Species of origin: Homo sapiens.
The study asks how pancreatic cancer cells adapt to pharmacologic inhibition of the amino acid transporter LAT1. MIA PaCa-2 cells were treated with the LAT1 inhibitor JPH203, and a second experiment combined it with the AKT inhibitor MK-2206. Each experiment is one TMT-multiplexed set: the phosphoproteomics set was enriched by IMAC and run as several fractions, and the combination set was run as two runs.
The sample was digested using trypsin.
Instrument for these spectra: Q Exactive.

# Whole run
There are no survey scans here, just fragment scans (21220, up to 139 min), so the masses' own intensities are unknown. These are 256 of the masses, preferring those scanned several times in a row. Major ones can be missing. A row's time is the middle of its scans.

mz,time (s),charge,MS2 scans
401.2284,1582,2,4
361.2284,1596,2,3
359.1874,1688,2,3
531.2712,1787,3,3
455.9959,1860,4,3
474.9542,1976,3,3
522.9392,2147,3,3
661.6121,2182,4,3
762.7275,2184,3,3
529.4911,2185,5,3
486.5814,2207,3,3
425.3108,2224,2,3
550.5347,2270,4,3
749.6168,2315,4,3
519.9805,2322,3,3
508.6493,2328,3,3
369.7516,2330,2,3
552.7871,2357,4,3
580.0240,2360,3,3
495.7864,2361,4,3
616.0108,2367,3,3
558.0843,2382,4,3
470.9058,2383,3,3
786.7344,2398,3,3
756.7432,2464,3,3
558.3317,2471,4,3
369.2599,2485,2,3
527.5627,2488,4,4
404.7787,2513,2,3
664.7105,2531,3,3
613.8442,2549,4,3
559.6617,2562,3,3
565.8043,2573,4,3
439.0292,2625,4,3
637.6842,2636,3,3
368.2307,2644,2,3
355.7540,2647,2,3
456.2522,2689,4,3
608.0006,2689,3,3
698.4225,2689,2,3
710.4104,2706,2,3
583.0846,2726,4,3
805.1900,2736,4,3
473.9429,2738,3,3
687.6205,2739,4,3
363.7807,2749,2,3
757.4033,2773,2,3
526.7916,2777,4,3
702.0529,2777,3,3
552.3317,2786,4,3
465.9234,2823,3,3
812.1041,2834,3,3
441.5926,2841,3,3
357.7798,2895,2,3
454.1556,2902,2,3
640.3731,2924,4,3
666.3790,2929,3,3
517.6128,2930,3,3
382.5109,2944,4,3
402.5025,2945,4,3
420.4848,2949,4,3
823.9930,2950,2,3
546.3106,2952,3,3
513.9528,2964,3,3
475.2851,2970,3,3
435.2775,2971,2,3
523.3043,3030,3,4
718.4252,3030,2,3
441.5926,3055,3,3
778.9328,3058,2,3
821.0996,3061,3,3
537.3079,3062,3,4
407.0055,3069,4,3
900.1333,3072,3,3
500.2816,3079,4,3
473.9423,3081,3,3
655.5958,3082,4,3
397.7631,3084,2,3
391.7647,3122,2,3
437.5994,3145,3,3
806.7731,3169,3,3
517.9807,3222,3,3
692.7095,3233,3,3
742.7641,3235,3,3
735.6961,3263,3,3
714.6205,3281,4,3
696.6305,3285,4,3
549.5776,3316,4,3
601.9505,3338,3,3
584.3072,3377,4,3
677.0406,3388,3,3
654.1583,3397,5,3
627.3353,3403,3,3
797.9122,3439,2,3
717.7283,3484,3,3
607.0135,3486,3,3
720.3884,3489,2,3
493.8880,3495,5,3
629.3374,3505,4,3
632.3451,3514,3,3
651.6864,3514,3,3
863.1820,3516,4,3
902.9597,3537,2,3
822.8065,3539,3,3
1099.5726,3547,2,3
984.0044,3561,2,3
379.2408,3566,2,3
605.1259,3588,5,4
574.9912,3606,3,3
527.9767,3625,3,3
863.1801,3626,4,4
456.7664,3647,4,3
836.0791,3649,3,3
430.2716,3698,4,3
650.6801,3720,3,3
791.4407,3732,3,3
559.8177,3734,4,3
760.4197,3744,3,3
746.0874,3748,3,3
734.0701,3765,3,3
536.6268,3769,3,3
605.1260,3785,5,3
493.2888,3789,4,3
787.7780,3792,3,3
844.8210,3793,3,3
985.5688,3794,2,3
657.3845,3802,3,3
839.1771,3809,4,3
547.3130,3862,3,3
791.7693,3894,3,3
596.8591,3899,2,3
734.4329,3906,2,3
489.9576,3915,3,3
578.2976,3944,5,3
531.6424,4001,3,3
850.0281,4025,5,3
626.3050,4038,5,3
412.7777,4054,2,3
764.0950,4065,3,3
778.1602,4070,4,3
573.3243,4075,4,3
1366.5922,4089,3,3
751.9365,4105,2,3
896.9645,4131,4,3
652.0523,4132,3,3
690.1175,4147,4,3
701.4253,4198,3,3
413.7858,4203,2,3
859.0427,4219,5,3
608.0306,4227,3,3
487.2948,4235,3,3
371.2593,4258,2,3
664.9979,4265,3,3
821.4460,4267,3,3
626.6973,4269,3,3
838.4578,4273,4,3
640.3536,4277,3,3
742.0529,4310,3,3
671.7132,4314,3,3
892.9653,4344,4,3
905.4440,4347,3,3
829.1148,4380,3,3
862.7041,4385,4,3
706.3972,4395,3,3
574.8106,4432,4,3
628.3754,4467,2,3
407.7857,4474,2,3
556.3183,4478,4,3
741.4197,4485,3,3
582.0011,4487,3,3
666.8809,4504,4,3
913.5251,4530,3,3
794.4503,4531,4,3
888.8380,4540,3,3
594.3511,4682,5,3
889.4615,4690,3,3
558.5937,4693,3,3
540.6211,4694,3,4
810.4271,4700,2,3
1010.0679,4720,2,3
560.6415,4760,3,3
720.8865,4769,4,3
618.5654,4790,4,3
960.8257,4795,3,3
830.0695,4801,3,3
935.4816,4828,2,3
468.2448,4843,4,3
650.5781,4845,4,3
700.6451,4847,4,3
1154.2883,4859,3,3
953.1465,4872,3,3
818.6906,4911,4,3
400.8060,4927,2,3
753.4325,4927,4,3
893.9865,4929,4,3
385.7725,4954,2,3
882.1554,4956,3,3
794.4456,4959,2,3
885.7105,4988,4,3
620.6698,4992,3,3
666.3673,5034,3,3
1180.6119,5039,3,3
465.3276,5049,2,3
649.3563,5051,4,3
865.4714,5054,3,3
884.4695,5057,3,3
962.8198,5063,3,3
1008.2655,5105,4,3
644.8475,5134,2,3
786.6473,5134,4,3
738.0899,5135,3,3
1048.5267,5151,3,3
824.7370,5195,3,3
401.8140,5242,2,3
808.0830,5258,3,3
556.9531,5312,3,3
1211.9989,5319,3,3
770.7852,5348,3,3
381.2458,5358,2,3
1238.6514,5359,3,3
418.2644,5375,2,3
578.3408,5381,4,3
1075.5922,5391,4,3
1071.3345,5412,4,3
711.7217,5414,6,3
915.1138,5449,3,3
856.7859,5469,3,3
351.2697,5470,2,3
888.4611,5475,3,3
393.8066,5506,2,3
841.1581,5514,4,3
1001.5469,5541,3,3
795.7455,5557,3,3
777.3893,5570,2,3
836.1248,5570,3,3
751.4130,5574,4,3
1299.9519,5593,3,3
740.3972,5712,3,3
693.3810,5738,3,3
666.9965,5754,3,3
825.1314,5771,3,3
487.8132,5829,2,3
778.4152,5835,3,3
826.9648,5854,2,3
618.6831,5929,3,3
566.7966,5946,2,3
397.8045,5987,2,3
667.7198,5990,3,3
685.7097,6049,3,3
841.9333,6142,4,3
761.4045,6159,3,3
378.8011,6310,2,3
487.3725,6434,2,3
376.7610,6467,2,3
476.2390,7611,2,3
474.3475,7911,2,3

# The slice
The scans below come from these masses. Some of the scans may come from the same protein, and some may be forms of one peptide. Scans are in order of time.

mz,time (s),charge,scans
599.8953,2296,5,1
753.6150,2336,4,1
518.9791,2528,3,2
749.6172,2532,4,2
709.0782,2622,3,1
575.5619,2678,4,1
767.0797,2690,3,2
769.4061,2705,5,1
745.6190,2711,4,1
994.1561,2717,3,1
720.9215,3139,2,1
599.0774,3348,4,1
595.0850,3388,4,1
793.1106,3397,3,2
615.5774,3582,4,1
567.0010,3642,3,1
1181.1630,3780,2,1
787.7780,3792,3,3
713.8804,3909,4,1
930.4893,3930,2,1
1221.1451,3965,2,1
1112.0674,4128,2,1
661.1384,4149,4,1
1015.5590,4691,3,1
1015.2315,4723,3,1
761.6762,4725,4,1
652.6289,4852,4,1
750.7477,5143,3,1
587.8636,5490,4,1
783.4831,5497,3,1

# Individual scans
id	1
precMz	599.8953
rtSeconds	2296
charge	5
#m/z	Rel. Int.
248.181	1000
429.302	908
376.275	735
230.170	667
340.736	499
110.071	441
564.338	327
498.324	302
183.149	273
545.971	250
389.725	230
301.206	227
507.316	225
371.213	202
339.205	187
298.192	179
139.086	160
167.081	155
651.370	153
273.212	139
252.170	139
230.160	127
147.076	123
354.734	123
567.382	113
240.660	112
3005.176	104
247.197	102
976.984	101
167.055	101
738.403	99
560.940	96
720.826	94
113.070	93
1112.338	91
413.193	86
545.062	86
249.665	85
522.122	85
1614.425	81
Interpreted peaks:
- immonium H, 110.071
- intact tag, 230.170
- a1, 273.212
- b1, 301.206
- y1, 376.275
- y2, 507.316
- y3, 564.338
- y4, 651.370
- y5, 738.403
Possible identities:
1. (+229.16)-AK(+229.16)S(+79.97)PISSGSGGSHM(+15.99)SGTSSSSGMK(+229.16) 40%
2. (+229.16)-AK(+229.16)SPIS(+79.97)SGSGGSHM(+15.99)SGTSSSSGMK(+229.16) 5%
3. (+229.16)-AK(+229.16)SPISSGSGGSHM(+15.99)SGTS(+79.97)SSSGMK(+229.16) 5%
4. (+229.16)-AK(+229.16)SPISSGSGGS(+79.97)HM(+15.99)SGTSSSSGMK(+229.16) 5%
From: Mediator of RNA polymerase II transcription subunit 1 (MED1, Q15648), if the peptide is right

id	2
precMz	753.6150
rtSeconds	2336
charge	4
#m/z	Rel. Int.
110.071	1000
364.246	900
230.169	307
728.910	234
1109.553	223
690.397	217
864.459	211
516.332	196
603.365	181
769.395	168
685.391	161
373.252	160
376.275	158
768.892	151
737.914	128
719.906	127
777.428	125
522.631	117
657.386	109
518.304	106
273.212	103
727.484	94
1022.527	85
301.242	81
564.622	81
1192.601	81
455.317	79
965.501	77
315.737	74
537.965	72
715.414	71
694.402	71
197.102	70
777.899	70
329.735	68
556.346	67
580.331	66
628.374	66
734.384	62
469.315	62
Interpreted peaks:
- immonium H, 110.071
- intact tag, 230.169
- a1, 273.212
- b2^2, 329.735
- b3-H3PO4^2, 364.246
- y1, 376.275
- b5-H3PO4^2, 469.315
- y3-CH4SO, 516.332
- b5^2, 518.304
- b7-H3PO4^2, 556.346
- b13^3, 564.622
- y3, 580.331
- y4-CH4SO, 603.365
- b9-H3PO4^2, 628.374
- b11-H3PO4^2, 685.391
- y5-CH4SO, 690.397
- b3-H3PO4, 727.484
- b12-H3PO4^2, 728.910
- b11^2, 734.384
- b12-H2O^2, 768.892
- b12-H2O^2 13C, 769.395
- y6-CH4SO, 777.428
- b12^2, 777.899
- y7-CH4SO, 864.459
- y9-CH4SO, 1022.527
Possible identities:
1. (+229.16)-AK(+229.16)S(+79.97)PISSGSGGSHM(+15.99)SGTSSSSGM(+15.99)K(+229.16) 90%
From: Mediator of RNA polymerase II transcription subunit 1 (MED1, Q15648)

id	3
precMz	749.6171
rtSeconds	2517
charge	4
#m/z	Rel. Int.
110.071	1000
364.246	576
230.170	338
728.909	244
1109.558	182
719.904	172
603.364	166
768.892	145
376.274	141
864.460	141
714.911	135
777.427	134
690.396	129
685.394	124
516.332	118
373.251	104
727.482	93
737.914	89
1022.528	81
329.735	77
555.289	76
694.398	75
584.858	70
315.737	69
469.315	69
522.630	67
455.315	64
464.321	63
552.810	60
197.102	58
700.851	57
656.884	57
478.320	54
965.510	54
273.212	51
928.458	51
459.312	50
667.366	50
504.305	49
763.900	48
Interpreted peaks:
- immonium H, 110.071
- intact tag, 230.170
- a1, 273.212
- b2^2, 329.735
- b3-H3PO4^2, 364.246
- y1, 376.274
- y2-CH4SO, 459.312
- b5-H3PO4^2, 469.315
- y3-CH4SO, 516.332
- b6-H2O^2, 552.810
- b8-H3PO4^2, 584.858
- y4-CH4SO, 603.364
- b10-H3PO4^2, 656.884
- y4, 667.366
- b11-H3PO4^2, 685.394
- y5-CH4SO, 690.396
- b3-H3PO4, 727.482
- b12-H3PO4^2, 728.909
- b12-H2O^2, 768.892
- y6-CH4SO, 777.427
- y7-CH4SO, 864.460
- y7, 928.458
- y8-CH4SO, 965.510
- y9-CH4SO, 1022.528
- y10-CH4SO, 1109.558
Possible identities:
1. (+229.16)-AK(+229.16)S(+79.97)PISSGSGGSHMSGTSSSSGM(+15.99)K(+229.16) 75%
2. (+229.16)-AK(+229.16)SPIS(+79.97)SGSGGSHMSGTSSSSGM(+15.99)K(+229.16) 5%
3. (+229.16)-AK(+229.16)SPISS(+79.97)GSGGSHMSGTSSSSGM(+15.99)K(+229.16) 5%
From: Mediator of RNA polymerase II transcription subunit 1 (MED1, Q15648)

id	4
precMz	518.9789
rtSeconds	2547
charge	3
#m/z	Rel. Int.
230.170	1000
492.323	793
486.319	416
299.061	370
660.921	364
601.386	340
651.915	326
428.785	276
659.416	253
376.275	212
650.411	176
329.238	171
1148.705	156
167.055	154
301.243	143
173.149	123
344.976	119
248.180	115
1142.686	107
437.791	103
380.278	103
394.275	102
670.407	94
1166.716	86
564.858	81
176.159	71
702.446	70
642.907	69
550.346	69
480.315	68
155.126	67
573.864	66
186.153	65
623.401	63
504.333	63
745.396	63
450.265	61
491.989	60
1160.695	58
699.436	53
Interpreted peaks:
- intact tag, 230.170
- a1, 301.243
- b1, 329.238
- y1, 376.275
- b3^2, 394.275
- b4-H3PO4^2, 428.785
- prec-H3PO4^3, 486.319
- y2, 504.333
- y6-H3PO4^2, 564.858
- y3, 601.386
- y4-H3PO4, 670.407
Possible identities:
1. (+229.16)-VTK(+229.16)S(+79.97)PQK(+229.16) 98%
From: ATP-dependent RNA helicase DDX18 (DDX18, Q9NVP1)

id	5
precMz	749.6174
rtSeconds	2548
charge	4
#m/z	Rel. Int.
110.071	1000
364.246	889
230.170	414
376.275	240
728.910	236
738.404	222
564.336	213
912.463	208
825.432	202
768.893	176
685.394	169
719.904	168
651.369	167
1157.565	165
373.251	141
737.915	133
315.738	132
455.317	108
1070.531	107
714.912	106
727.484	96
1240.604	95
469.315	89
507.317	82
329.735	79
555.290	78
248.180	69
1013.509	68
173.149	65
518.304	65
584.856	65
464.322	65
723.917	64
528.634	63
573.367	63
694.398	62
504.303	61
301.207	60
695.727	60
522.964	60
Against scan 2, this peptide measures about 15.99 Da lighter. Recurring here: scan 2's b2^2, b5^2 and y1. Shifted by that mass: scan 2's y3 to 564.336.
Interpreted peaks:
- immonium H, 110.071
- intact tag, 230.170
- b1, 301.207
- b2^2, 329.735
- b3-H3PO4^2, 364.246
- y1, 376.275
- b5-H3PO4^2, 469.315
- y2, 507.317
- b5^2, 518.304
- y3, 564.336
- b8-H3PO4^2, 584.856
- y4, 651.369
- b11-H3PO4^2, 685.394
- b3-H3PO4, 727.484
- b12-H3PO4^2, 728.910
- y5, 738.404
- b12-H2O^2, 768.893
- y6, 825.432
- y7, 912.463
- y8, 1013.509
- y9, 1070.531
- y10, 1157.565
- y11-CH4SO, 1240.604
Possible identities:
1. (+229.16)-AK(+229.16)S(+79.97)PISSGSGGSHM(+15.99)SGTSSSSGMK(+229.16) 98%
From: Mediator of RNA polymerase II transcription subunit 1 (MED1, Q15648)

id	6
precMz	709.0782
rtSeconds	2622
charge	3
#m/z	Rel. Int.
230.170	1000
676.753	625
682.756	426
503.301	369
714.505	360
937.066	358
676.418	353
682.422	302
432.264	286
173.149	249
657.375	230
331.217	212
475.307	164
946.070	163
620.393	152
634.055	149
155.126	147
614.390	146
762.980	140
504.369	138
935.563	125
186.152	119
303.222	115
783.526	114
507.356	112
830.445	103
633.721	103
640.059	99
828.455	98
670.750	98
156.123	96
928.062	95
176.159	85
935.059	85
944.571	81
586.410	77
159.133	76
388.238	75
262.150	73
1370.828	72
Interpreted peaks:
- intact tag, 230.170
- y2, 331.217
- y6, 830.445
Possible identities:
1. (+229.16)-SPK(+229.16)TLFYLEEQRR 55%
From: Unconventional myosin-Ia (MYO1A, Q9UBC5), if the peptide is right

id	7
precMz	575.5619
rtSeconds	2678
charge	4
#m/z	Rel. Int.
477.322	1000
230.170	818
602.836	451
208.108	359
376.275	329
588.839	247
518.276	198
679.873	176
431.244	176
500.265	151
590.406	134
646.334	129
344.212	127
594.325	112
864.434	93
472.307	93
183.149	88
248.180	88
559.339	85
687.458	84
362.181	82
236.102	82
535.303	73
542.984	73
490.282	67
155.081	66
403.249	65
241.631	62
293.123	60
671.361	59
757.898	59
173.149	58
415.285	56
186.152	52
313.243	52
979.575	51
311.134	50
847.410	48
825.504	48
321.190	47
Interpreted peaks:
- internal-PG, 155.081
- intact tag, 230.170
- b1, 344.212
- y1, 376.275
- a2, 403.249
- internal-GK(+229.16), 415.285
- b2, 431.244
- internal-GGK(+229.16), 472.307
- y2, 477.322
- a3, 490.282
- b3-H2O, 500.265
- b3, 518.276
- internal-SGGK(+229.16), 559.339
- y3, 590.406
- b8-NH3^2, 594.325
- b8^2, 602.836
- b4, 646.334
- b10-NH3^2, 671.361
- b10^2, 679.873
- y4, 687.458
- b12-H3PO4^2, 757.898
- b7, 847.410
Possible identities:
1. (+229.16)-NSSQSGGK(+229.16)PGSS(+79.97)PITK(+229.16) 85%
2. (+229.16)-NSSQSGGK(+229.16)PGS(+79.97)SPITK(+229.16) 15%
From: Mediator of RNA polymerase II transcription subunit 1 (MED1, Q15648)

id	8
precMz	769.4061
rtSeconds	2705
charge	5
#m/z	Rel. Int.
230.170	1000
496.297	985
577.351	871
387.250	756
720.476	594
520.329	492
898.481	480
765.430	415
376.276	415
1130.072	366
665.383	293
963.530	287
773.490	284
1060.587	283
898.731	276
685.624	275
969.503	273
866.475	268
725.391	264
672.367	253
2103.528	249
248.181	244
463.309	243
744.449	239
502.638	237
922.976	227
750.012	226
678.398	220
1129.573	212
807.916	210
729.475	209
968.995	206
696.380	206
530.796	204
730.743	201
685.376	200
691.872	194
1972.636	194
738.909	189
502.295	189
Interpreted peaks:
- intact tag, 230.170
- y1, 376.276
- b3^2, 387.250
- y2, 463.309
- b5^2, 502.295
- y3, 520.329
- y4, 577.351
- y5, 678.398
- y6, 765.430
- b3, 773.490
- y7, 866.475
- y8, 963.530
- y17^2, 968.995
- y17^2 13C, 969.503
- y20^2, 1129.573
- y20^2 13C, 1130.072
Possible identities:
1. (+229.16)-K(+229.16)ADTEGK(+229.16)S(+79.97)PSHSSSNRPFTPPTSTGGSK(+229.16) with an M+1 precursor 80%
From: Mediator of RNA polymerase II transcription subunit 1 (MED1, Q15648), if the peptide is right

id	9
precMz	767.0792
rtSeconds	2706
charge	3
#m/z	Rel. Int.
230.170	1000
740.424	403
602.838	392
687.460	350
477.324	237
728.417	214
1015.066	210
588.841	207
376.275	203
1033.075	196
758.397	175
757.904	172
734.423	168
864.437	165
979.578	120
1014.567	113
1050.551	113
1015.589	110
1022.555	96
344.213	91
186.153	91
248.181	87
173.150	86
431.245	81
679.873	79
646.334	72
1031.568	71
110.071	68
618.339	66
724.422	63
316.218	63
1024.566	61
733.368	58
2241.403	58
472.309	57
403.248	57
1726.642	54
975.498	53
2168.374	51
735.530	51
The same neutral mass as scan 7, at another charge and at about the same time. Shared peaks include scan 7's b1, b2, b4, b8^2, b10^2, y1, y2 and y4.
Interpreted peaks:
- intact tag, 230.170
- a1, 316.218
- b1, 344.213
- y1, 376.275
- a2, 403.248
- b2, 431.245
- internal-GGK(+229.16), 472.309
- y2, 477.324
- b8^2, 602.838
- a4, 618.339
- b4, 646.334
- b10^2, 679.873
- y4, 687.460
- b5, 733.368
- prec-H3PO4^3, 734.423
- b12-H3PO4^2, 757.904
Possible identities:
1. (+229.16)-NSSQSGGK(+229.16)PGSS(+79.97)PITK(+229.16) 90%
2. (+229.16)-NSSQSGGK(+229.16)PGS(+79.97)SPITK(+229.16) 10%
From: Mediator of RNA polymerase II transcription subunit 1 (MED1, Q15648)

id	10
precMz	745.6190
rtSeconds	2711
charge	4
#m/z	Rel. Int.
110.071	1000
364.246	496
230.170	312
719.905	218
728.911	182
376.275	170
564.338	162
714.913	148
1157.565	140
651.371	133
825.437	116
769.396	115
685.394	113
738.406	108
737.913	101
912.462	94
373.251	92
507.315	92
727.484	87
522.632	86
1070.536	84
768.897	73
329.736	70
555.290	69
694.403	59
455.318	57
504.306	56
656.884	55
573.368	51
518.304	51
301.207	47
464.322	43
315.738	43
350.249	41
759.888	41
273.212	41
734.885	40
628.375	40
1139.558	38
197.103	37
Compared with scan 5, this peptide measures about 15.99 Da lighter. The peaks in common include that scan's y2, y3, y4, y5, y6, y7, y9 and y10.
Interpreted peaks:
- immonium H, 110.071
- intact tag, 230.170
- a1, 273.212
- b1, 301.207
- b2^2, 329.736
- b3-H3PO4^2, 364.246
- y1, 376.275
- y2, 507.315
- b5^2, 518.304
- y3, 564.338
- b9-H3PO4^2, 628.375
- y4, 651.371
- b10-H3PO4^2, 656.884
- b11-H3PO4^2, 685.394
- b3-H3PO4, 727.484
- b12-H3PO4^2, 728.911
- y5, 738.406
- b12-H2O^2, 768.897
- b12-H2O^2 13C, 769.396
- y6, 825.437
- y7, 912.462
- y9, 1070.536
- y10-H2O, 1139.558
- y10, 1157.565
Possible identities:
1. (+229.16)-AK(+229.16)S(+79.97)PISSGSGGSHMSGTSSSSGMK(+229.16) 95%
From: Mediator of RNA polymerase II transcription subunit 1 (MED1, Q15648)

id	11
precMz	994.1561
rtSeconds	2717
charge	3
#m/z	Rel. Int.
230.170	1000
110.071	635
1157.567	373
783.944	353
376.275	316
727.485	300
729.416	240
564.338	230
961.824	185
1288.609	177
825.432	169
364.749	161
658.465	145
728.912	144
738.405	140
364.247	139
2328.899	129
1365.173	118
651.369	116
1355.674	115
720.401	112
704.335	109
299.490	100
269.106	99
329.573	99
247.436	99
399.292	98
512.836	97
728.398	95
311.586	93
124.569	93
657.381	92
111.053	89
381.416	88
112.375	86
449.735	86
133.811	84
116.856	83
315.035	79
Interpreted peaks:
- immonium H, 110.071
- intact tag, 230.170
- internal-HM, 269.106
- b3-H3PO4^2, 364.247
- b3-H3PO4^2 13C, 364.749
- y1, 376.275
- b6-H3PO4^2, 512.836
- y3, 564.338
- y4, 651.369
- b2, 658.465
- y12-H2O^2, 704.335
- b3-H3PO4, 727.485
- b12-H3PO4^2, 728.912
- b12-H3PO4^2 13C, 729.416
- y5, 738.405
- y6, 825.432
- y10, 1157.567
- y11, 1288.609
Possible identities:
1. (+229.16)-AK(+229.16)S(+79.97)PISSGSGGSHMSGTSSSSGMK(+229.16) with an M+1 precursor 85%
From: Mediator of RNA polymerase II transcription subunit 1 (MED1, Q15648)

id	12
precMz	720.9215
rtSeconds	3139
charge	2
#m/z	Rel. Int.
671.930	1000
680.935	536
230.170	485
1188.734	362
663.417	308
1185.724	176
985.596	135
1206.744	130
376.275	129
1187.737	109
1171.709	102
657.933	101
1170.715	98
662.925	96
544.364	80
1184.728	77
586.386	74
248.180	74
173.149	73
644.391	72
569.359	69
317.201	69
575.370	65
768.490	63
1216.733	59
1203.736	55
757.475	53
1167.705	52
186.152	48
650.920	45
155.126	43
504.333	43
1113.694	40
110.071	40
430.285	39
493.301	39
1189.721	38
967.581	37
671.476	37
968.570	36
Interpreted peaks:
- intact tag, 230.170
- b1, 317.201
- y1, 376.275
- b2, 430.285
- y2, 504.333
- b3-NH3, 569.359
- y3, 575.370
- b3, 586.386
- y4-H3PO4, 644.391
- prec-H3PO4^2, 671.930
- y5-H3PO4, 757.475
- b5-H3PO4, 768.490
- b7-H3PO4, 967.581
Possible identities:
1. (+229.16)-SLRLS(+79.97)AQK(+229.16) 95%
From: Targeting protein for Xklp2 (TPX2, Q9ULW0)

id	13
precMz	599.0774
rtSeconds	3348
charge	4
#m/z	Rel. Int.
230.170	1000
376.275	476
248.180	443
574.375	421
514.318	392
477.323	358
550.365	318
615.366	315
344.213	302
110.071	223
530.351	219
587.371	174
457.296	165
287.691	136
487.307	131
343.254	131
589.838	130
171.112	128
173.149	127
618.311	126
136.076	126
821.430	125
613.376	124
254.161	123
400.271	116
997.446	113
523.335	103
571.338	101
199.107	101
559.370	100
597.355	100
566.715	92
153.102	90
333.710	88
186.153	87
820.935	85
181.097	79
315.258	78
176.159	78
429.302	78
Interpreted peaks:
- intact tag, 230.170
- y3^2, 287.691
- b1, 344.213
- y1, 376.275
- a2, 429.302
- b2, 457.296
- y2, 477.323
- b3, 514.318
- y3, 574.375
- a4, 587.371
- b4-H2O, 597.355
- y9^2, 613.376
- b4, 615.366
Possible identities:
1. (+229.16)-NLGTPTSST(+79.97)PRPSITPTK(+229.16) 45%
2. (+229.16)-NLGTPTS(+79.97)STPRPSITPTK(+229.16) 15%
3. (+229.16)-NLGTPT(+79.97)SSTPRPSITPTK(+229.16) 10%
4. (+229.16)-NLGTPTSS(+79.97)TPRPSITPTK(+229.16) 10%
From: Phospholipid transfer protein C2CD2L (C2CD2L, O14523)

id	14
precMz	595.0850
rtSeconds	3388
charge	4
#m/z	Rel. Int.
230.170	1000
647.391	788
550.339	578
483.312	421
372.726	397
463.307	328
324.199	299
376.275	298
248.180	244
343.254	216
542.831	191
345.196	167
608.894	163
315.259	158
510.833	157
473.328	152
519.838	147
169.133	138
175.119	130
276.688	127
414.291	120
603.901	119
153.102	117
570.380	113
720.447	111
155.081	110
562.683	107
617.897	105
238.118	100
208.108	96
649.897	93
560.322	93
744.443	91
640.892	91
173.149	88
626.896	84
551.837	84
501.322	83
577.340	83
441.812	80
Interpreted peaks:
- internal-PG, 155.081
- intact tag, 230.170
- a1, 315.259
- y4^2, 324.199
- b1, 343.254
- y5^2, 372.726
- y1, 376.275
- b2, 414.291
- y2, 463.307
- a3, 473.328
- b3-H2O, 483.312
- b3, 501.322
- b6-H2O^2, 542.831
- y3, 550.339
- b6^2, 551.837
- b8-H2O^2, 640.892
- y4, 647.391
- b8^2, 649.897
- y5, 744.443
Possible identities:
1. (+229.16)-LASPM(+15.99)K(+229.16)PVPGT(+79.97)PPSSK(+229.16) 60%
2. (+229.16)-LAS(+79.97)PM(+15.99)K(+229.16)PVPGTPPSSK(+229.16) 35%
From: Mediator of RNA polymerase II transcription subunit 1 (MED1, Q15648)

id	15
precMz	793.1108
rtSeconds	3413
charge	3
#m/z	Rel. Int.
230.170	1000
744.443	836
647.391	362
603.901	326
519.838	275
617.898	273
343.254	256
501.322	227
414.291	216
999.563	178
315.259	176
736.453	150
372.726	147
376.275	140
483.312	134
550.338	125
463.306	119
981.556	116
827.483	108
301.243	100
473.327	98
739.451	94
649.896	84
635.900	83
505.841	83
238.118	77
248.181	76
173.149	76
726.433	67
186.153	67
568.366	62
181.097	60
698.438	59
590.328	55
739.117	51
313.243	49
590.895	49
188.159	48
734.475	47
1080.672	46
Interpreted peaks:
- intact tag, 230.170
- a1, 315.259
- b1, 343.254
- y5^2, 372.726
- y1, 376.275
- b2, 414.291
- y2, 463.306
- a3, 473.327
- b3-H2O, 483.312
- b3, 501.322
- y3, 550.338
- y4, 647.391
- b8^2, 649.896
- y5-H2O, 726.433
- y5, 744.443
- y6-H3PO4, 827.483
- y8-H3PO4, 981.556
Possible identities:
1. (+229.16)-LASPM(+15.99)K(+229.16)PVPGT(+79.97)PPSSK(+229.16) 98%
From: Mediator of RNA polymerase II transcription subunit 1 (MED1, Q15648)

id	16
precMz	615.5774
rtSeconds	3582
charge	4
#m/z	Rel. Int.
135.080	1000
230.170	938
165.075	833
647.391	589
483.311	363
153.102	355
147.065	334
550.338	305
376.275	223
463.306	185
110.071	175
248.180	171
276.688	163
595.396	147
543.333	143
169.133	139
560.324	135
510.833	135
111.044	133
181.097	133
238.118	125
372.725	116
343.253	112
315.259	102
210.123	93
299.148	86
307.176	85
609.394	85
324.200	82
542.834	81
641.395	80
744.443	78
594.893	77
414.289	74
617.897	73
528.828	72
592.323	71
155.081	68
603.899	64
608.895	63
Interpreted peaks:
- intact tag, 230.170
- a1, 315.259
- y4^2, 324.200
- b1, 343.253
- y5^2, 372.725
- y1, 376.275
- b2, 414.289
- y2, 463.306
- b3-H3PO4, 483.311
- b6-H3PO4^2, 542.834
- b6-H3PO4^2 13C, 543.333
- y3, 550.338
- y4, 647.391
- y5, 744.443
Possible identities:
1. (+229.16)-LAS(+79.97)PM(+15.99)K(+229.16)PVPGT(+79.97)PPSSK(+229.16) with an M+2 precursor 99%
From: Mediator of RNA polymerase II transcription subunit 1 (MED1, Q15648)

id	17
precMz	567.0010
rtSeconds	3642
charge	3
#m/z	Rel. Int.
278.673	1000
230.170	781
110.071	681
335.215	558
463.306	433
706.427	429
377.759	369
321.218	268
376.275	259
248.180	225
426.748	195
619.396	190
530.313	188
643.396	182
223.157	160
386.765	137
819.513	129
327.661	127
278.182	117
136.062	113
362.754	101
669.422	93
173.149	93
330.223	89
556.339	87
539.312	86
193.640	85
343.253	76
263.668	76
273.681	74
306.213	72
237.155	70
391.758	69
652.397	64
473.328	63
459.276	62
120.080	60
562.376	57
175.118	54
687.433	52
Interpreted peaks:
- b1^2, 193.640
- intact tag, 230.170
- b2^2, 237.155
- b3-H3PO4^2, 278.673
- b3^2, 327.661
- b4-H3PO4^2, 335.215
- y1, 376.275
- b5-H3PO4^2, 391.758
- y2, 463.306
- b3-H3PO4, 556.339
- y3, 562.376
- y4, 619.396
- b4-H3PO4, 669.422
- y5, 706.427
- y6, 819.513
Possible identities:
1. (+229.16)-RST(+79.97)LIISGVSK(+229.16) 90%
2. (+229.16)-RS(+79.97)TLIISGVSK(+229.16) 5%
From: Phospholipid transfer protein C2CD2L (C2CD2L, O14523)

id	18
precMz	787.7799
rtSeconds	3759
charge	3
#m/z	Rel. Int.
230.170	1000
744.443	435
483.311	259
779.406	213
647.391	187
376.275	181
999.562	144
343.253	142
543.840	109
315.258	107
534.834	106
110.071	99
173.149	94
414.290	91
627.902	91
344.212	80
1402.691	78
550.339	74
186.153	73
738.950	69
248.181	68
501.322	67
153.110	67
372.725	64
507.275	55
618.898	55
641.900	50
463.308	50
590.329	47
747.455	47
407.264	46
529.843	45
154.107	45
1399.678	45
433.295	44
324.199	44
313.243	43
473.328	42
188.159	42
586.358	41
Compared with scan 15, the neutral mass is about 15.99 Da lighter. Shared peaks include that scan's b2, b3, y1, y2, y3, y4, y5 and y5^2. Moved by the same mass, divided by the ion's charge: scan 15's b8^2 to 641.900.
Interpreted peaks:
- intact tag, 230.170
- a1, 315.258
- y4^2, 324.199
- b1, 343.253
- y5^2, 372.725
- y1, 376.275
- b2, 414.290
- y2, 463.308
- a3, 473.328
- b3-H2O, 483.311
- b3, 501.322
- b6-H2O^2, 534.834
- b6^2, 543.840
- y3, 550.339
- internal-PMK(+229.16), 586.358
- b8^2, 641.900
- y4, 647.391
- y5, 744.443
Possible identities:
1. (+229.16)-LASPMK(+229.16)PVPGT(+79.97)PPSSK(+229.16) 55%
2. (+229.16)-LAS(+79.97)PMK(+229.16)PVPGTPPSSK(+229.16) 45%
From: Mediator of RNA polymerase II transcription subunit 1 (MED1, Q15648)

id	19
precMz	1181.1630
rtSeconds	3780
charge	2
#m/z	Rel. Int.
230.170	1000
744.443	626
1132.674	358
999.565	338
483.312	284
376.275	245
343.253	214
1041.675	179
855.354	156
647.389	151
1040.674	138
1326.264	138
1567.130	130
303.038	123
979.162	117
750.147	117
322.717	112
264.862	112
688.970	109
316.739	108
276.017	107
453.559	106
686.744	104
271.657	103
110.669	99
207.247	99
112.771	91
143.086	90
Against scan 15, this peptide measures about 16.00 Da lighter. Shared peaks include scan 15's b1, y1, y4 and y5.
Interpreted peaks:
- intact tag, 230.170
- b1, 343.253
- y1, 376.275
- b3-H3PO4, 483.312
- y4, 647.389
- y5, 744.443
- y8, 999.565
Possible identities:
1. (+229.16)-LAS(+79.97)PMK(+229.16)PVPGTPPSSK(+229.16) 90%
From: Mediator of RNA polymerase II transcription subunit 1 (MED1, Q15648)

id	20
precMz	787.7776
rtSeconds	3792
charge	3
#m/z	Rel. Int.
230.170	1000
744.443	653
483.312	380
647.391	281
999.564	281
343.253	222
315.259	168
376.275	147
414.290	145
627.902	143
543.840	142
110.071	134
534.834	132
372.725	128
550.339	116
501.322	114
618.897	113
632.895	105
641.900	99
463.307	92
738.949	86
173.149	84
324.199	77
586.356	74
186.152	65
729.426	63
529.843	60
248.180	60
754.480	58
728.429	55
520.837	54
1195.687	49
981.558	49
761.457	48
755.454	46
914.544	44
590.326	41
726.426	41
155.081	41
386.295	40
The same neutral mass as scan 19, in a different charge state and at about the same time. The peaks in common include scan 19's b1, y1, y4, y5 and y8.
Interpreted peaks:
- internal-PG, 155.081
- intact tag, 230.170
- a1, 315.259
- y4^2, 324.199
- b1, 343.253
- y5^2, 372.725
- y1, 376.275
- a2, 386.295
- b2, 414.290
- y2, 463.307
- b3-H3PO4, 483.312
- b6-H3PO4^2, 534.834
- y3, 550.339
- internal-PMK(+229.16), 586.356
- b8-H3PO4^2, 632.895
- y4, 647.391
- y5-H2O, 726.426
- y5, 744.443
- y8-H2O, 981.558
- y8, 999.564
- y10, 1195.687
Possible identities:
1. (+229.16)-LAS(+79.97)PMK(+229.16)PVPGTPPSSK(+229.16) 90%
2. (+229.16)-LASPMK(+229.16)PVPGT(+79.97)PPSSK(+229.16) 5%
From: Mediator of RNA polymerase II transcription subunit 1 (MED1, Q15648)

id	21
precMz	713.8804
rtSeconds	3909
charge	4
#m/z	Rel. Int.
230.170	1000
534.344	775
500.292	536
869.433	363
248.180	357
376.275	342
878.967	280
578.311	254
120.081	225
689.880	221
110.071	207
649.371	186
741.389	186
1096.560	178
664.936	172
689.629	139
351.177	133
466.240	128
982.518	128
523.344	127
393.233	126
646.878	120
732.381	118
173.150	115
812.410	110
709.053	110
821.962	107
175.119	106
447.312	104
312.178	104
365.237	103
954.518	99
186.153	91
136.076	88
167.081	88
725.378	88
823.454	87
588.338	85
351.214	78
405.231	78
Interpreted peaks:
- immonium F, 120.081
- immonium Y, 136.076
- intact tag, 230.170
- internal-PPR, 351.214
- a1, 365.237
- y1, 376.275
- b1, 393.233
- y2, 447.312
- y3, 534.344
- b3, 578.311
- b4, 725.378
- b12^2, 732.381
- b5, 812.410
- b6, 869.433
- y14^2, 878.967
- a7, 954.518
- b7, 982.518
- b8, 1096.560
Possible identities:
1. (+229.16)-YGQFSGLNPGGRPIT(+79.97)PPRNSAK(+229.16) 55%
2. (+229.16)-YGQFSGLNPGGRPITPPRNS(+79.97)AK(+229.16) 45%
From: Serine/threonine-protein phosphatase PP1-alpha catalytic subunit (PPP1CA, P62136)

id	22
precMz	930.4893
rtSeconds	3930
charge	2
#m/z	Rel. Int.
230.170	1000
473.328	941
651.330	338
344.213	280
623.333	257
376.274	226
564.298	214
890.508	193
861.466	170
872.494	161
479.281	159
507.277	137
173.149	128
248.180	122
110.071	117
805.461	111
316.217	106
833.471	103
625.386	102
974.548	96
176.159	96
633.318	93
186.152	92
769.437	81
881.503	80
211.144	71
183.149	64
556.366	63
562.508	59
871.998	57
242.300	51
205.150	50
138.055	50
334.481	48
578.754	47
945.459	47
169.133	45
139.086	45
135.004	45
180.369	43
Interpreted peaks:
- internal-PL-CO, 183.149
- internal-PL, 211.144
- intact tag, 230.170
- a1, 316.217
- b1, 344.213
- y1, 376.274
- y2, 473.328
- a2, 479.281
- b2, 507.277
- y3-H3PO4, 556.366
- b3, 564.298
- a4, 623.333
- b4-H2O, 633.318
- b4, 651.330
- a6, 833.471
- b6, 861.466
- b7, 974.548
Possible identities:
1. (+229.16)-NYGSPLISGST(+79.97)PK(+229.16) with an M+1 precursor 85%
2. (+229.16)-NYGSPLIS(+79.97)GSTPK(+229.16) with an M+1 precursor 5%
3. (+229.16)-NYGSPLISGS(+79.97)TPK(+229.16) with an M+1 precursor 5%
From: Mediator of RNA polymerase II transcription subunit 1 (MED1, Q15648)

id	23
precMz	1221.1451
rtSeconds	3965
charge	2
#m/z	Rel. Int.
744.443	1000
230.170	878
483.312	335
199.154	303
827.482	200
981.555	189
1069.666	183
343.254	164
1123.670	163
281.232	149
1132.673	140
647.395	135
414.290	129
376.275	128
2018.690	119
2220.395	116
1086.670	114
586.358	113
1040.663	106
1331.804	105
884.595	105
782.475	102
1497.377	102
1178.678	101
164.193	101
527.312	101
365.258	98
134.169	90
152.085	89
Compared with scan 19, the neutral mass is about 79.96 Da heavier. The peaks in common include scan 19's b1, y1, y4 and y5.
Interpreted peaks:
- intact tag, 230.170
- b1, 343.254
- y1, 376.275
- b2, 414.290
- b3-H3PO4, 483.312
- internal-PMK(+229.16), 586.358
- y4, 647.395
- y5, 744.443
- internal-PMK(+229.16)PV, 782.475
- y6-H3PO4, 827.482
- y8-H3PO4, 981.555
Possible identities:
1. (+229.16)-LAS(+79.97)PMK(+229.16)PVPGT(+79.97)PPSSK(+229.16) 99%
From: Mediator of RNA polymerase II transcription subunit 1 (MED1, Q15648)

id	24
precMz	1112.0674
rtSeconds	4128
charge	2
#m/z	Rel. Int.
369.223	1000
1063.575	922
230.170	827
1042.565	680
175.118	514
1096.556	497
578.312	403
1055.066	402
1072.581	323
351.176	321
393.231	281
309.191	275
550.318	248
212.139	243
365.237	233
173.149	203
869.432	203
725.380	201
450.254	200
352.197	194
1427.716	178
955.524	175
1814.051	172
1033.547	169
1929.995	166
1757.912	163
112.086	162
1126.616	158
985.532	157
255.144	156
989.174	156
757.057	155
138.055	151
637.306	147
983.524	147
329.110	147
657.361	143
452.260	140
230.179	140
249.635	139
Interpreted peaks:
- immonium R-NH3, 112.086
- y1, 175.118
- intact tag, 230.170
- y2-NH3, 255.144
- y3-NH3, 352.197
- a1, 365.237
- y3, 369.223
- b1, 393.231
- b2, 450.254
- y4-H3PO4, 452.260
- a3, 550.318
- b3, 578.312
- b4, 725.380
- b6, 869.432
- b8, 1096.556
Possible identities:
1. (+229.16)-YGQFSGLNPGGRPIT(+79.97)PPR 99%
From: Serine/threonine-protein phosphatase PP1-alpha catalytic subunit (PPP1CA, P62136)

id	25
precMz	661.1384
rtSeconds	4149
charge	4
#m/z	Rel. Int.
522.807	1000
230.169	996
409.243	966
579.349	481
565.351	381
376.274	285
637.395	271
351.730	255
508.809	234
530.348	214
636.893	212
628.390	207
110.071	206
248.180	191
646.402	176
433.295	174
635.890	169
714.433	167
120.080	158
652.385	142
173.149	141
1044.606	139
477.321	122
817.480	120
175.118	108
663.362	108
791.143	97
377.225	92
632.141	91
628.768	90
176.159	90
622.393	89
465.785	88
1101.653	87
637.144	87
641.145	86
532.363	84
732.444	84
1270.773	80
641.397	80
Interpreted peaks:
- intact tag, 230.169
- b2^2, 351.730
- y1, 376.274
- b3^2, 409.243
- b4^2, 465.785
- y2, 477.321
- b5^2, 522.807
- b6^2, 579.349
- b7^2, 635.890
- y8-H3PO4^2, 637.395
- y5-H3PO4, 732.444
- b3, 817.480
- b5, 1044.606
- b7, 1270.773
Possible identities:
1. (+229.16)-K(+229.16)DDINLLPSK(+229.16)SS(+79.97)VTK(+229.16) 45%
2. (+229.16)-K(+229.16)DDINLLPSK(+229.16)S(+79.97)SVTK(+229.16) 40%
3. (+229.16)-K(+229.16)DDINLLPS(+79.97)K(+229.16)SSVTK(+229.16) 10%
From: Targeting protein for Xklp2 (TPX2, Q9ULW0)

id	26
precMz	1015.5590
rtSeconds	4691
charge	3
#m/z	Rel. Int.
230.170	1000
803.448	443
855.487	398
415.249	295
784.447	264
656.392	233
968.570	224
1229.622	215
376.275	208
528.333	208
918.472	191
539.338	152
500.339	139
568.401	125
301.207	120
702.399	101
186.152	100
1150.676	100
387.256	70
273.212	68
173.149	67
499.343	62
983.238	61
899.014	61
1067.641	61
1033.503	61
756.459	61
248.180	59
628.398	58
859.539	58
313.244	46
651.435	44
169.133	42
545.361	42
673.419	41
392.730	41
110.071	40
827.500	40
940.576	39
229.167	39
Interpreted peaks:
- intact tag, 230.170
- a1, 273.212
- b1, 301.207
- y1, 376.275
- a2, 387.256
- b2, 415.249
- a3, 500.339
- b3, 528.333
- y2, 539.338
- internal-PLK(+229.16), 568.401
- a4, 628.398
- b4, 656.392
- y3, 702.399
- a5, 756.459
- b5, 784.447
- y4, 803.448
- b6, 855.487
- b12-H3PO4^2, 859.539
- a7, 940.576
- b7, 968.570
- b8, 1067.641
- b9-H3PO4, 1150.676
Possible identities:
1. (+229.16)-ANLQQAIVT(+79.97)PLK(+229.16)PVDNTYYK(+229.16) with an M+1 precursor 95%
From: Targeting protein for Xklp2 (TPX2, Q9ULW0)

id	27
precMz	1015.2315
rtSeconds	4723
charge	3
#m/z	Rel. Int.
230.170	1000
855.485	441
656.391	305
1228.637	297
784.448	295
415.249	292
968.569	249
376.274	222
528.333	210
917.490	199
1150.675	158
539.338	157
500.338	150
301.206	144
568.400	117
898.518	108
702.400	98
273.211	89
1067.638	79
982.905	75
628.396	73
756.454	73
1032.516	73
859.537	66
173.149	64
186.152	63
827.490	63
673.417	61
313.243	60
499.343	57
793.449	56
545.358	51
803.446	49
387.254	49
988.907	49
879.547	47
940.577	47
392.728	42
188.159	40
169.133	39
Interpreted peaks:
- intact tag, 230.170
- a1, 273.211
- b1, 301.206
- y1, 376.274
- a2, 387.254
- b2, 415.249
- a3, 500.338
- b3, 528.333
- y2, 539.338
- internal-PLK(+229.16), 568.400
- a4, 628.396
- b4, 656.391
- y3, 702.400
- a5, 756.454
- b5, 784.448
- y9^2, 793.449
- y4, 803.446
- a6, 827.490
- b6, 855.485
- b12-H3PO4^2, 859.537
- internal-PLK(+229.16)PVD, 879.547
- y11^2, 898.518
- y5, 917.490
- a7, 940.577
- b7, 968.569
- y6, 1032.516
- b8, 1067.638
- b9-H3PO4, 1150.675
- y8, 1228.637
Possible identities:
1. (+229.16)-ANLQQAIVT(+79.97)PLK(+229.16)PVDNTYYK(+229.16) 99%
From: Targeting protein for Xklp2 (TPX2, Q9ULW0)

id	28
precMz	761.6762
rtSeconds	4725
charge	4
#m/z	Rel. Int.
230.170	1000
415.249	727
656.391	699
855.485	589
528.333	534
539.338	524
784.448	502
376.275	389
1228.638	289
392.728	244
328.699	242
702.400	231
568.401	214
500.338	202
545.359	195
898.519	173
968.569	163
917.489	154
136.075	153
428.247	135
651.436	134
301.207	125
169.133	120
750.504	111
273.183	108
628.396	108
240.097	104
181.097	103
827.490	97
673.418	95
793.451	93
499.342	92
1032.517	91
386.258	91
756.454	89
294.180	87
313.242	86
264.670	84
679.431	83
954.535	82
The same neutral mass as scan 27, at another charge and at about the same time. Shared peaks include that scan's y1, y2, y3, y5, y6, y8, y9^2 and y11^2.
Interpreted peaks:
- immonium Y, 136.075
- intact tag, 230.170
- b1, 301.207
- y1, 376.275
- b2, 415.249
- a3, 500.338
- b3, 528.333
- y2, 539.338
- internal-PLK(+229.16), 568.401
- a4, 628.396
- b4, 656.391
- y3, 702.400
- a5, 756.454
- b5, 784.448
- y9^2, 793.451
- a6, 827.490
- b6, 855.485
- y11^2, 898.519
- y5, 917.489
- b7, 968.569
- y6, 1032.517
- y8, 1228.638
Possible identities:
1. (+229.16)-ANLQQAIVT(+79.97)PLK(+229.16)PVDNTYYK(+229.16) 99%
From: Targeting protein for Xklp2 (TPX2, Q9ULW0)

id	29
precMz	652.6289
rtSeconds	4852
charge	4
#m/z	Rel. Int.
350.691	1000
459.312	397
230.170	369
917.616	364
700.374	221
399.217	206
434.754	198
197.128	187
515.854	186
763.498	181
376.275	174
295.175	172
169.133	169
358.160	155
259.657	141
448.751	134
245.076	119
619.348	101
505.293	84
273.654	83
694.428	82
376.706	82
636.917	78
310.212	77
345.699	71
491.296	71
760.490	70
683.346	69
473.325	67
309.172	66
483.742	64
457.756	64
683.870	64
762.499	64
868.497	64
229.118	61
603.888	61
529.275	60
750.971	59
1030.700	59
Interpreted peaks:
- internal-PV-CO, 169.133
- internal-PV, 197.128
- internal-ID, 229.118
- intact tag, 230.170
- internal-DE, 245.076
- b2^2, 273.654
- b3^2, 309.172
- internal-PVI, 310.212
- b4-H3PO4^2, 350.691
- internal-IDE, 358.160
- y1, 376.275
- b5-H3PO4^2, 399.217
- b6-H3PO4^2, 448.751
- y4^2, 459.312
- b7-H3PO4^2, 505.293
- y5^2, 515.854
- b2-NH3, 529.275
- b9-H3PO4^2, 619.348
- y7^2, 636.917
- b10-H3PO4^2, 683.870
- y8^2, 694.428
- b4-H3PO4, 700.374
- y9^2, 750.971
- y4, 917.616
- y5, 1030.700
Possible identities:
1. (+229.16)-RC(+57.02)AT(+79.97)PVIIDEILPSK(+229.16)K(+229.16) 99%
From: Targeting protein for Xklp2 (TPX2, Q9ULW0)

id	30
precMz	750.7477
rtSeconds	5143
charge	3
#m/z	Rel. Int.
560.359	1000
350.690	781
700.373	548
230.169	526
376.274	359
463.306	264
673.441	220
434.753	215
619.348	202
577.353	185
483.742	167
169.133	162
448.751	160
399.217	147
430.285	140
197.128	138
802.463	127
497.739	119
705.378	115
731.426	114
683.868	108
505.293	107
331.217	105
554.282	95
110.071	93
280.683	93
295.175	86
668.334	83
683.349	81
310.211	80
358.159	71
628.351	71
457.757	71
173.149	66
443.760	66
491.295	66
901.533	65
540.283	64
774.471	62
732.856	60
Compared with scan 29, the neutral mass is about 357.27 Da lighter. Shared peaks include scan 29's y1. Moved by the same mass, divided by the ion's charge: that scan's y4 to 560.359 (y3 here), y4^2 to 280.683 (y3^2 here), y5 to 673.441 (y4 here).
Interpreted peaks:
- internal-PV-CO, 169.133
- internal-PV, 197.128
- intact tag, 230.169
- y3^2, 280.683
- internal-PVI, 310.211
- b4-H3PO4^2, 350.690
- internal-IDE, 358.159
- y1, 376.274
- b5-H3PO4^2, 399.217
- b6-H3PO4^2, 448.751
- y2, 463.306
- b6^2, 497.739
- b7-H3PO4^2, 505.293
- b7^2, 554.282
- y3, 560.359
- b9-H3PO4^2, 619.348
- b9^2, 668.334
- y4, 673.441
- b10-H3PO4^2, 683.868
- b4-H3PO4, 700.373
- b10^2, 732.856
Possible identities:
1. (+229.16)-RC(+57.02)AT(+79.97)PVIIDEILPSK(+229.16) 99%
From: Targeting protein for Xklp2 (TPX2, Q9ULW0)

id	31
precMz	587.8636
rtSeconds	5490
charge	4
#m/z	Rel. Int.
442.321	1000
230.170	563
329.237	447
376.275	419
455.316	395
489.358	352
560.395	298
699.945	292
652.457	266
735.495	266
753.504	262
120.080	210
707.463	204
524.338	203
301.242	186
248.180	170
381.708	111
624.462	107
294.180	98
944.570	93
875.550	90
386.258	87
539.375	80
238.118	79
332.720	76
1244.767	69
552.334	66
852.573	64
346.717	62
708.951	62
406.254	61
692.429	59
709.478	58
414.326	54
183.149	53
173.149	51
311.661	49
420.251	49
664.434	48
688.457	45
Interpreted peaks:
- immonium F, 120.080
- intact tag, 230.170
- a1, 301.242
- b1, 329.237
- y1, 376.275
- a2, 414.326
- b2, 442.321
- internal-PK(+229.16), 455.316
- y2, 489.358
- b3, 539.375
- y3, 560.395
- a4, 624.462
- b4, 652.457
- b9-H3PO4^2, 688.457
- y9-H3PO4^2, 699.945
- y4, 707.463
- b5-H2O, 735.495
- b5, 753.504
- b6, 852.573
- y6, 875.550
- y7-H3PO4, 944.570
Possible identities:
1. (+229.16)-VLPITVPK(+229.16)S(+79.97)PAFALK(+229.16) 99%
From: Targeting protein for Xklp2 (TPX2, Q9ULW0)

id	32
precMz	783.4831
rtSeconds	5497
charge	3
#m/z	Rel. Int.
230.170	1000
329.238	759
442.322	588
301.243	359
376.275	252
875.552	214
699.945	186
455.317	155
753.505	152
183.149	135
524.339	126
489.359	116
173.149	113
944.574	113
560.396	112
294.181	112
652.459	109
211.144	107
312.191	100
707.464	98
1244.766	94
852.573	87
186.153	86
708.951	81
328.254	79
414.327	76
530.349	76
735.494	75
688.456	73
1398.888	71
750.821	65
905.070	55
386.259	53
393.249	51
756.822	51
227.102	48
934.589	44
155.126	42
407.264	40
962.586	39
Same neutral mass as scan 31, at another charge and at about the same time. Shared peaks include that scan's b4, b5, b6, y1, y2, y3, y4 and y6.
Interpreted peaks:
- internal-LP-CO, 183.149
- internal-LP, 211.144
- intact tag, 230.170
- internal-PIT-H2O, 294.181
- a1, 301.243
- internal-PIT, 312.191
- b1, 329.238
- y1, 376.275
- a2, 414.327
- b2, 442.322
- internal-PK(+229.16), 455.317
- y2, 489.359
- y3, 560.396
- b4, 652.459
- b9-H3PO4^2, 688.456
- y9-H3PO4^2, 699.945
- y4, 707.464
- b5-H2O, 735.494
- prec-H3PO4^3, 750.821
- b5, 753.505
- b6, 852.573
- y6, 875.552
- y13-H3PO4^2, 905.070
- y7-H3PO4, 944.574
- y9-H3PO4, 1398.888
Possible identities:
1. (+229.16)-VLPITVPK(+229.16)S(+79.97)PAFALK(+229.16) 99%
From: Targeting protein for Xklp2 (TPX2, Q9ULW0)

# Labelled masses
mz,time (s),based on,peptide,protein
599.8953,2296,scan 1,(+229.16)-AK(+229.16)S(+79.97)PISSGSGGSHM(+15.99)SGTSSSSGMK(+229.16) (only a guess),"MED1, if the peptide is right"
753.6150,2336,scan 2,(+229.16)-AK(+229.16)S(+79.97)PISSGSGGSHM(+15.99)SGTSSSSGM(+15.99)K(+229.16),MED1
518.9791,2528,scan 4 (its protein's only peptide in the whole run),(+229.16)-VTK(+229.16)S(+79.97)PQK(+229.16),DDX18 (rests on one peptide)
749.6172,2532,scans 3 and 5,(+229.16)-AK(+229.16)S(+79.97)PISSGSGGSHM(+15.99)SGTSSSSGMK(+229.16),MED1
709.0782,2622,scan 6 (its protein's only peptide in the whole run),(+229.16)-SPK(+229.16)TLFYLEEQRR (uncertain),"MYO1A, if the peptide is right (rests on one peptide)"
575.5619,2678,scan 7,(+229.16)-NSSQSGGK(+229.16)PGSS(+79.97)PITK(+229.16) (site uncertain),MED1
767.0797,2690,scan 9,(+229.16)-NSSQSGGK(+229.16)PGSS(+79.97)PITK(+229.16) (site uncertain),MED1
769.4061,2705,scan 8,(+229.16)-K(+229.16)ADTEGK(+229.16)S(+79.97)PSHSSSNRPFTPPTSTGGSK(+229.16) with an M+1 precursor (uncertain),"MED1, if the peptide is right"
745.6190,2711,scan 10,(+229.16)-AK(+229.16)S(+79.97)PISSGSGGSHMSGTSSSSGMK(+229.16),MED1
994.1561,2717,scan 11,(+229.16)-AK(+229.16)S(+79.97)PISSGSGGSHMSGTSSSSGMK(+229.16) with an M+1 precursor,MED1
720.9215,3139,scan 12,(+229.16)-SLRLS(+79.97)AQK(+229.16),TPX2
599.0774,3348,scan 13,(+229.16)-NLGTPTSST(+79.97)PRPSITPTK(+229.16) (site uncertain),C2CD2L
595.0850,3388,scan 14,(+229.16)-LASPM(+15.99)K(+229.16)PVPGT(+79.97)PPSSK(+229.16) (site uncertain),MED1
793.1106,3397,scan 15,(+229.16)-LASPM(+15.99)K(+229.16)PVPGT(+79.97)PPSSK(+229.16),MED1
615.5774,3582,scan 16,(+229.16)-LAS(+79.97)PM(+15.99)K(+229.16)PVPGT(+79.97)PPSSK(+229.16) with an M+2 precursor,MED1
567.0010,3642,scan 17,(+229.16)-RST(+79.97)LIISGVSK(+229.16) (site uncertain),C2CD2L
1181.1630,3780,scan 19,(+229.16)-LAS(+79.97)PMK(+229.16)PVPGTPPSSK(+229.16),MED1
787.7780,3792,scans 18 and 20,(+229.16)-LAS(+79.97)PMK(+229.16)PVPGTPPSSK(+229.16) (site uncertain),MED1
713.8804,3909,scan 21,(+229.16)-YGQFSGLNPGGRPIT(+79.97)PPRNSAK(+229.16) (site uncertain),PPP1CA
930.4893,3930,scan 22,(+229.16)-NYGSPLISGST(+79.97)PK(+229.16) with an M+1 precursor (site uncertain),MED1
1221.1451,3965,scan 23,(+229.16)-LAS(+79.97)PMK(+229.16)PVPGT(+79.97)PPSSK(+229.16),MED1
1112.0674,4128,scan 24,(+229.16)-YGQFSGLNPGGRPIT(+79.97)PPR,PPP1CA
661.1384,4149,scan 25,(+229.16)-K(+229.16)DDINLLPSK(+229.16)SS(+79.97)VTK(+229.16) (site uncertain),TPX2
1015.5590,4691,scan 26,(+229.16)-ANLQQAIVT(+79.97)PLK(+229.16)PVDNTYYK(+229.16) with an M+1 precursor,TPX2
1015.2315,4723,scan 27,(+229.16)-ANLQQAIVT(+79.97)PLK(+229.16)PVDNTYYK(+229.16),TPX2
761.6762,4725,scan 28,(+229.16)-ANLQQAIVT(+79.97)PLK(+229.16)PVDNTYYK(+229.16),TPX2
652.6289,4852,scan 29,(+229.16)-RC(+57.02)AT(+79.97)PVIIDEILPSK(+229.16)K(+229.16),TPX2
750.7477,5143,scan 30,(+229.16)-RC(+57.02)AT(+79.97)PVIIDEILPSK(+229.16),TPX2
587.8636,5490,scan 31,(+229.16)-VLPITVPK(+229.16)S(+79.97)PAFALK(+229.16),TPX2
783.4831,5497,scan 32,(+229.16)-VLPITVPK(+229.16)S(+79.97)PAFALK(+229.16),TPX2

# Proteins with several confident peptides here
- Scans 2, 3, 5, 7, 9, 10, 11, 14, 15, 16, 18, 19, 20, 22 and 23: 4 peptides of Mediator of RNA polymerase II transcription subunit 1 (MED1, Q15648). These scans cover residues 1145-1160, 1205-1244 and 1430-1442 of its 1581 residues. Scans 1 and 8 may belong here too.
- Scans 12, 25, 26, 27, 28, 29, 30, 31 and 32: 6 peptides of Targeting protein for Xklp2 (TPX2, Q9ULW0). These scans cover residues 64-83, 121-128, 144-159, 348-362 and 478-492 of its 747 residues.
- Scans 13 and 17: 2 peptides of Phospholipid transfer protein C2CD2L (C2CD2L, O14523). These scans cover residues 414-431 and 531-541 of its 706 residues.
- Scans 21 and 24: 2 peptides of Serine/threonine-protein phosphatase PP1-alpha catalytic subunit (PPP1CA, P62136). These scans cover residues 306-327 of its 330 residues.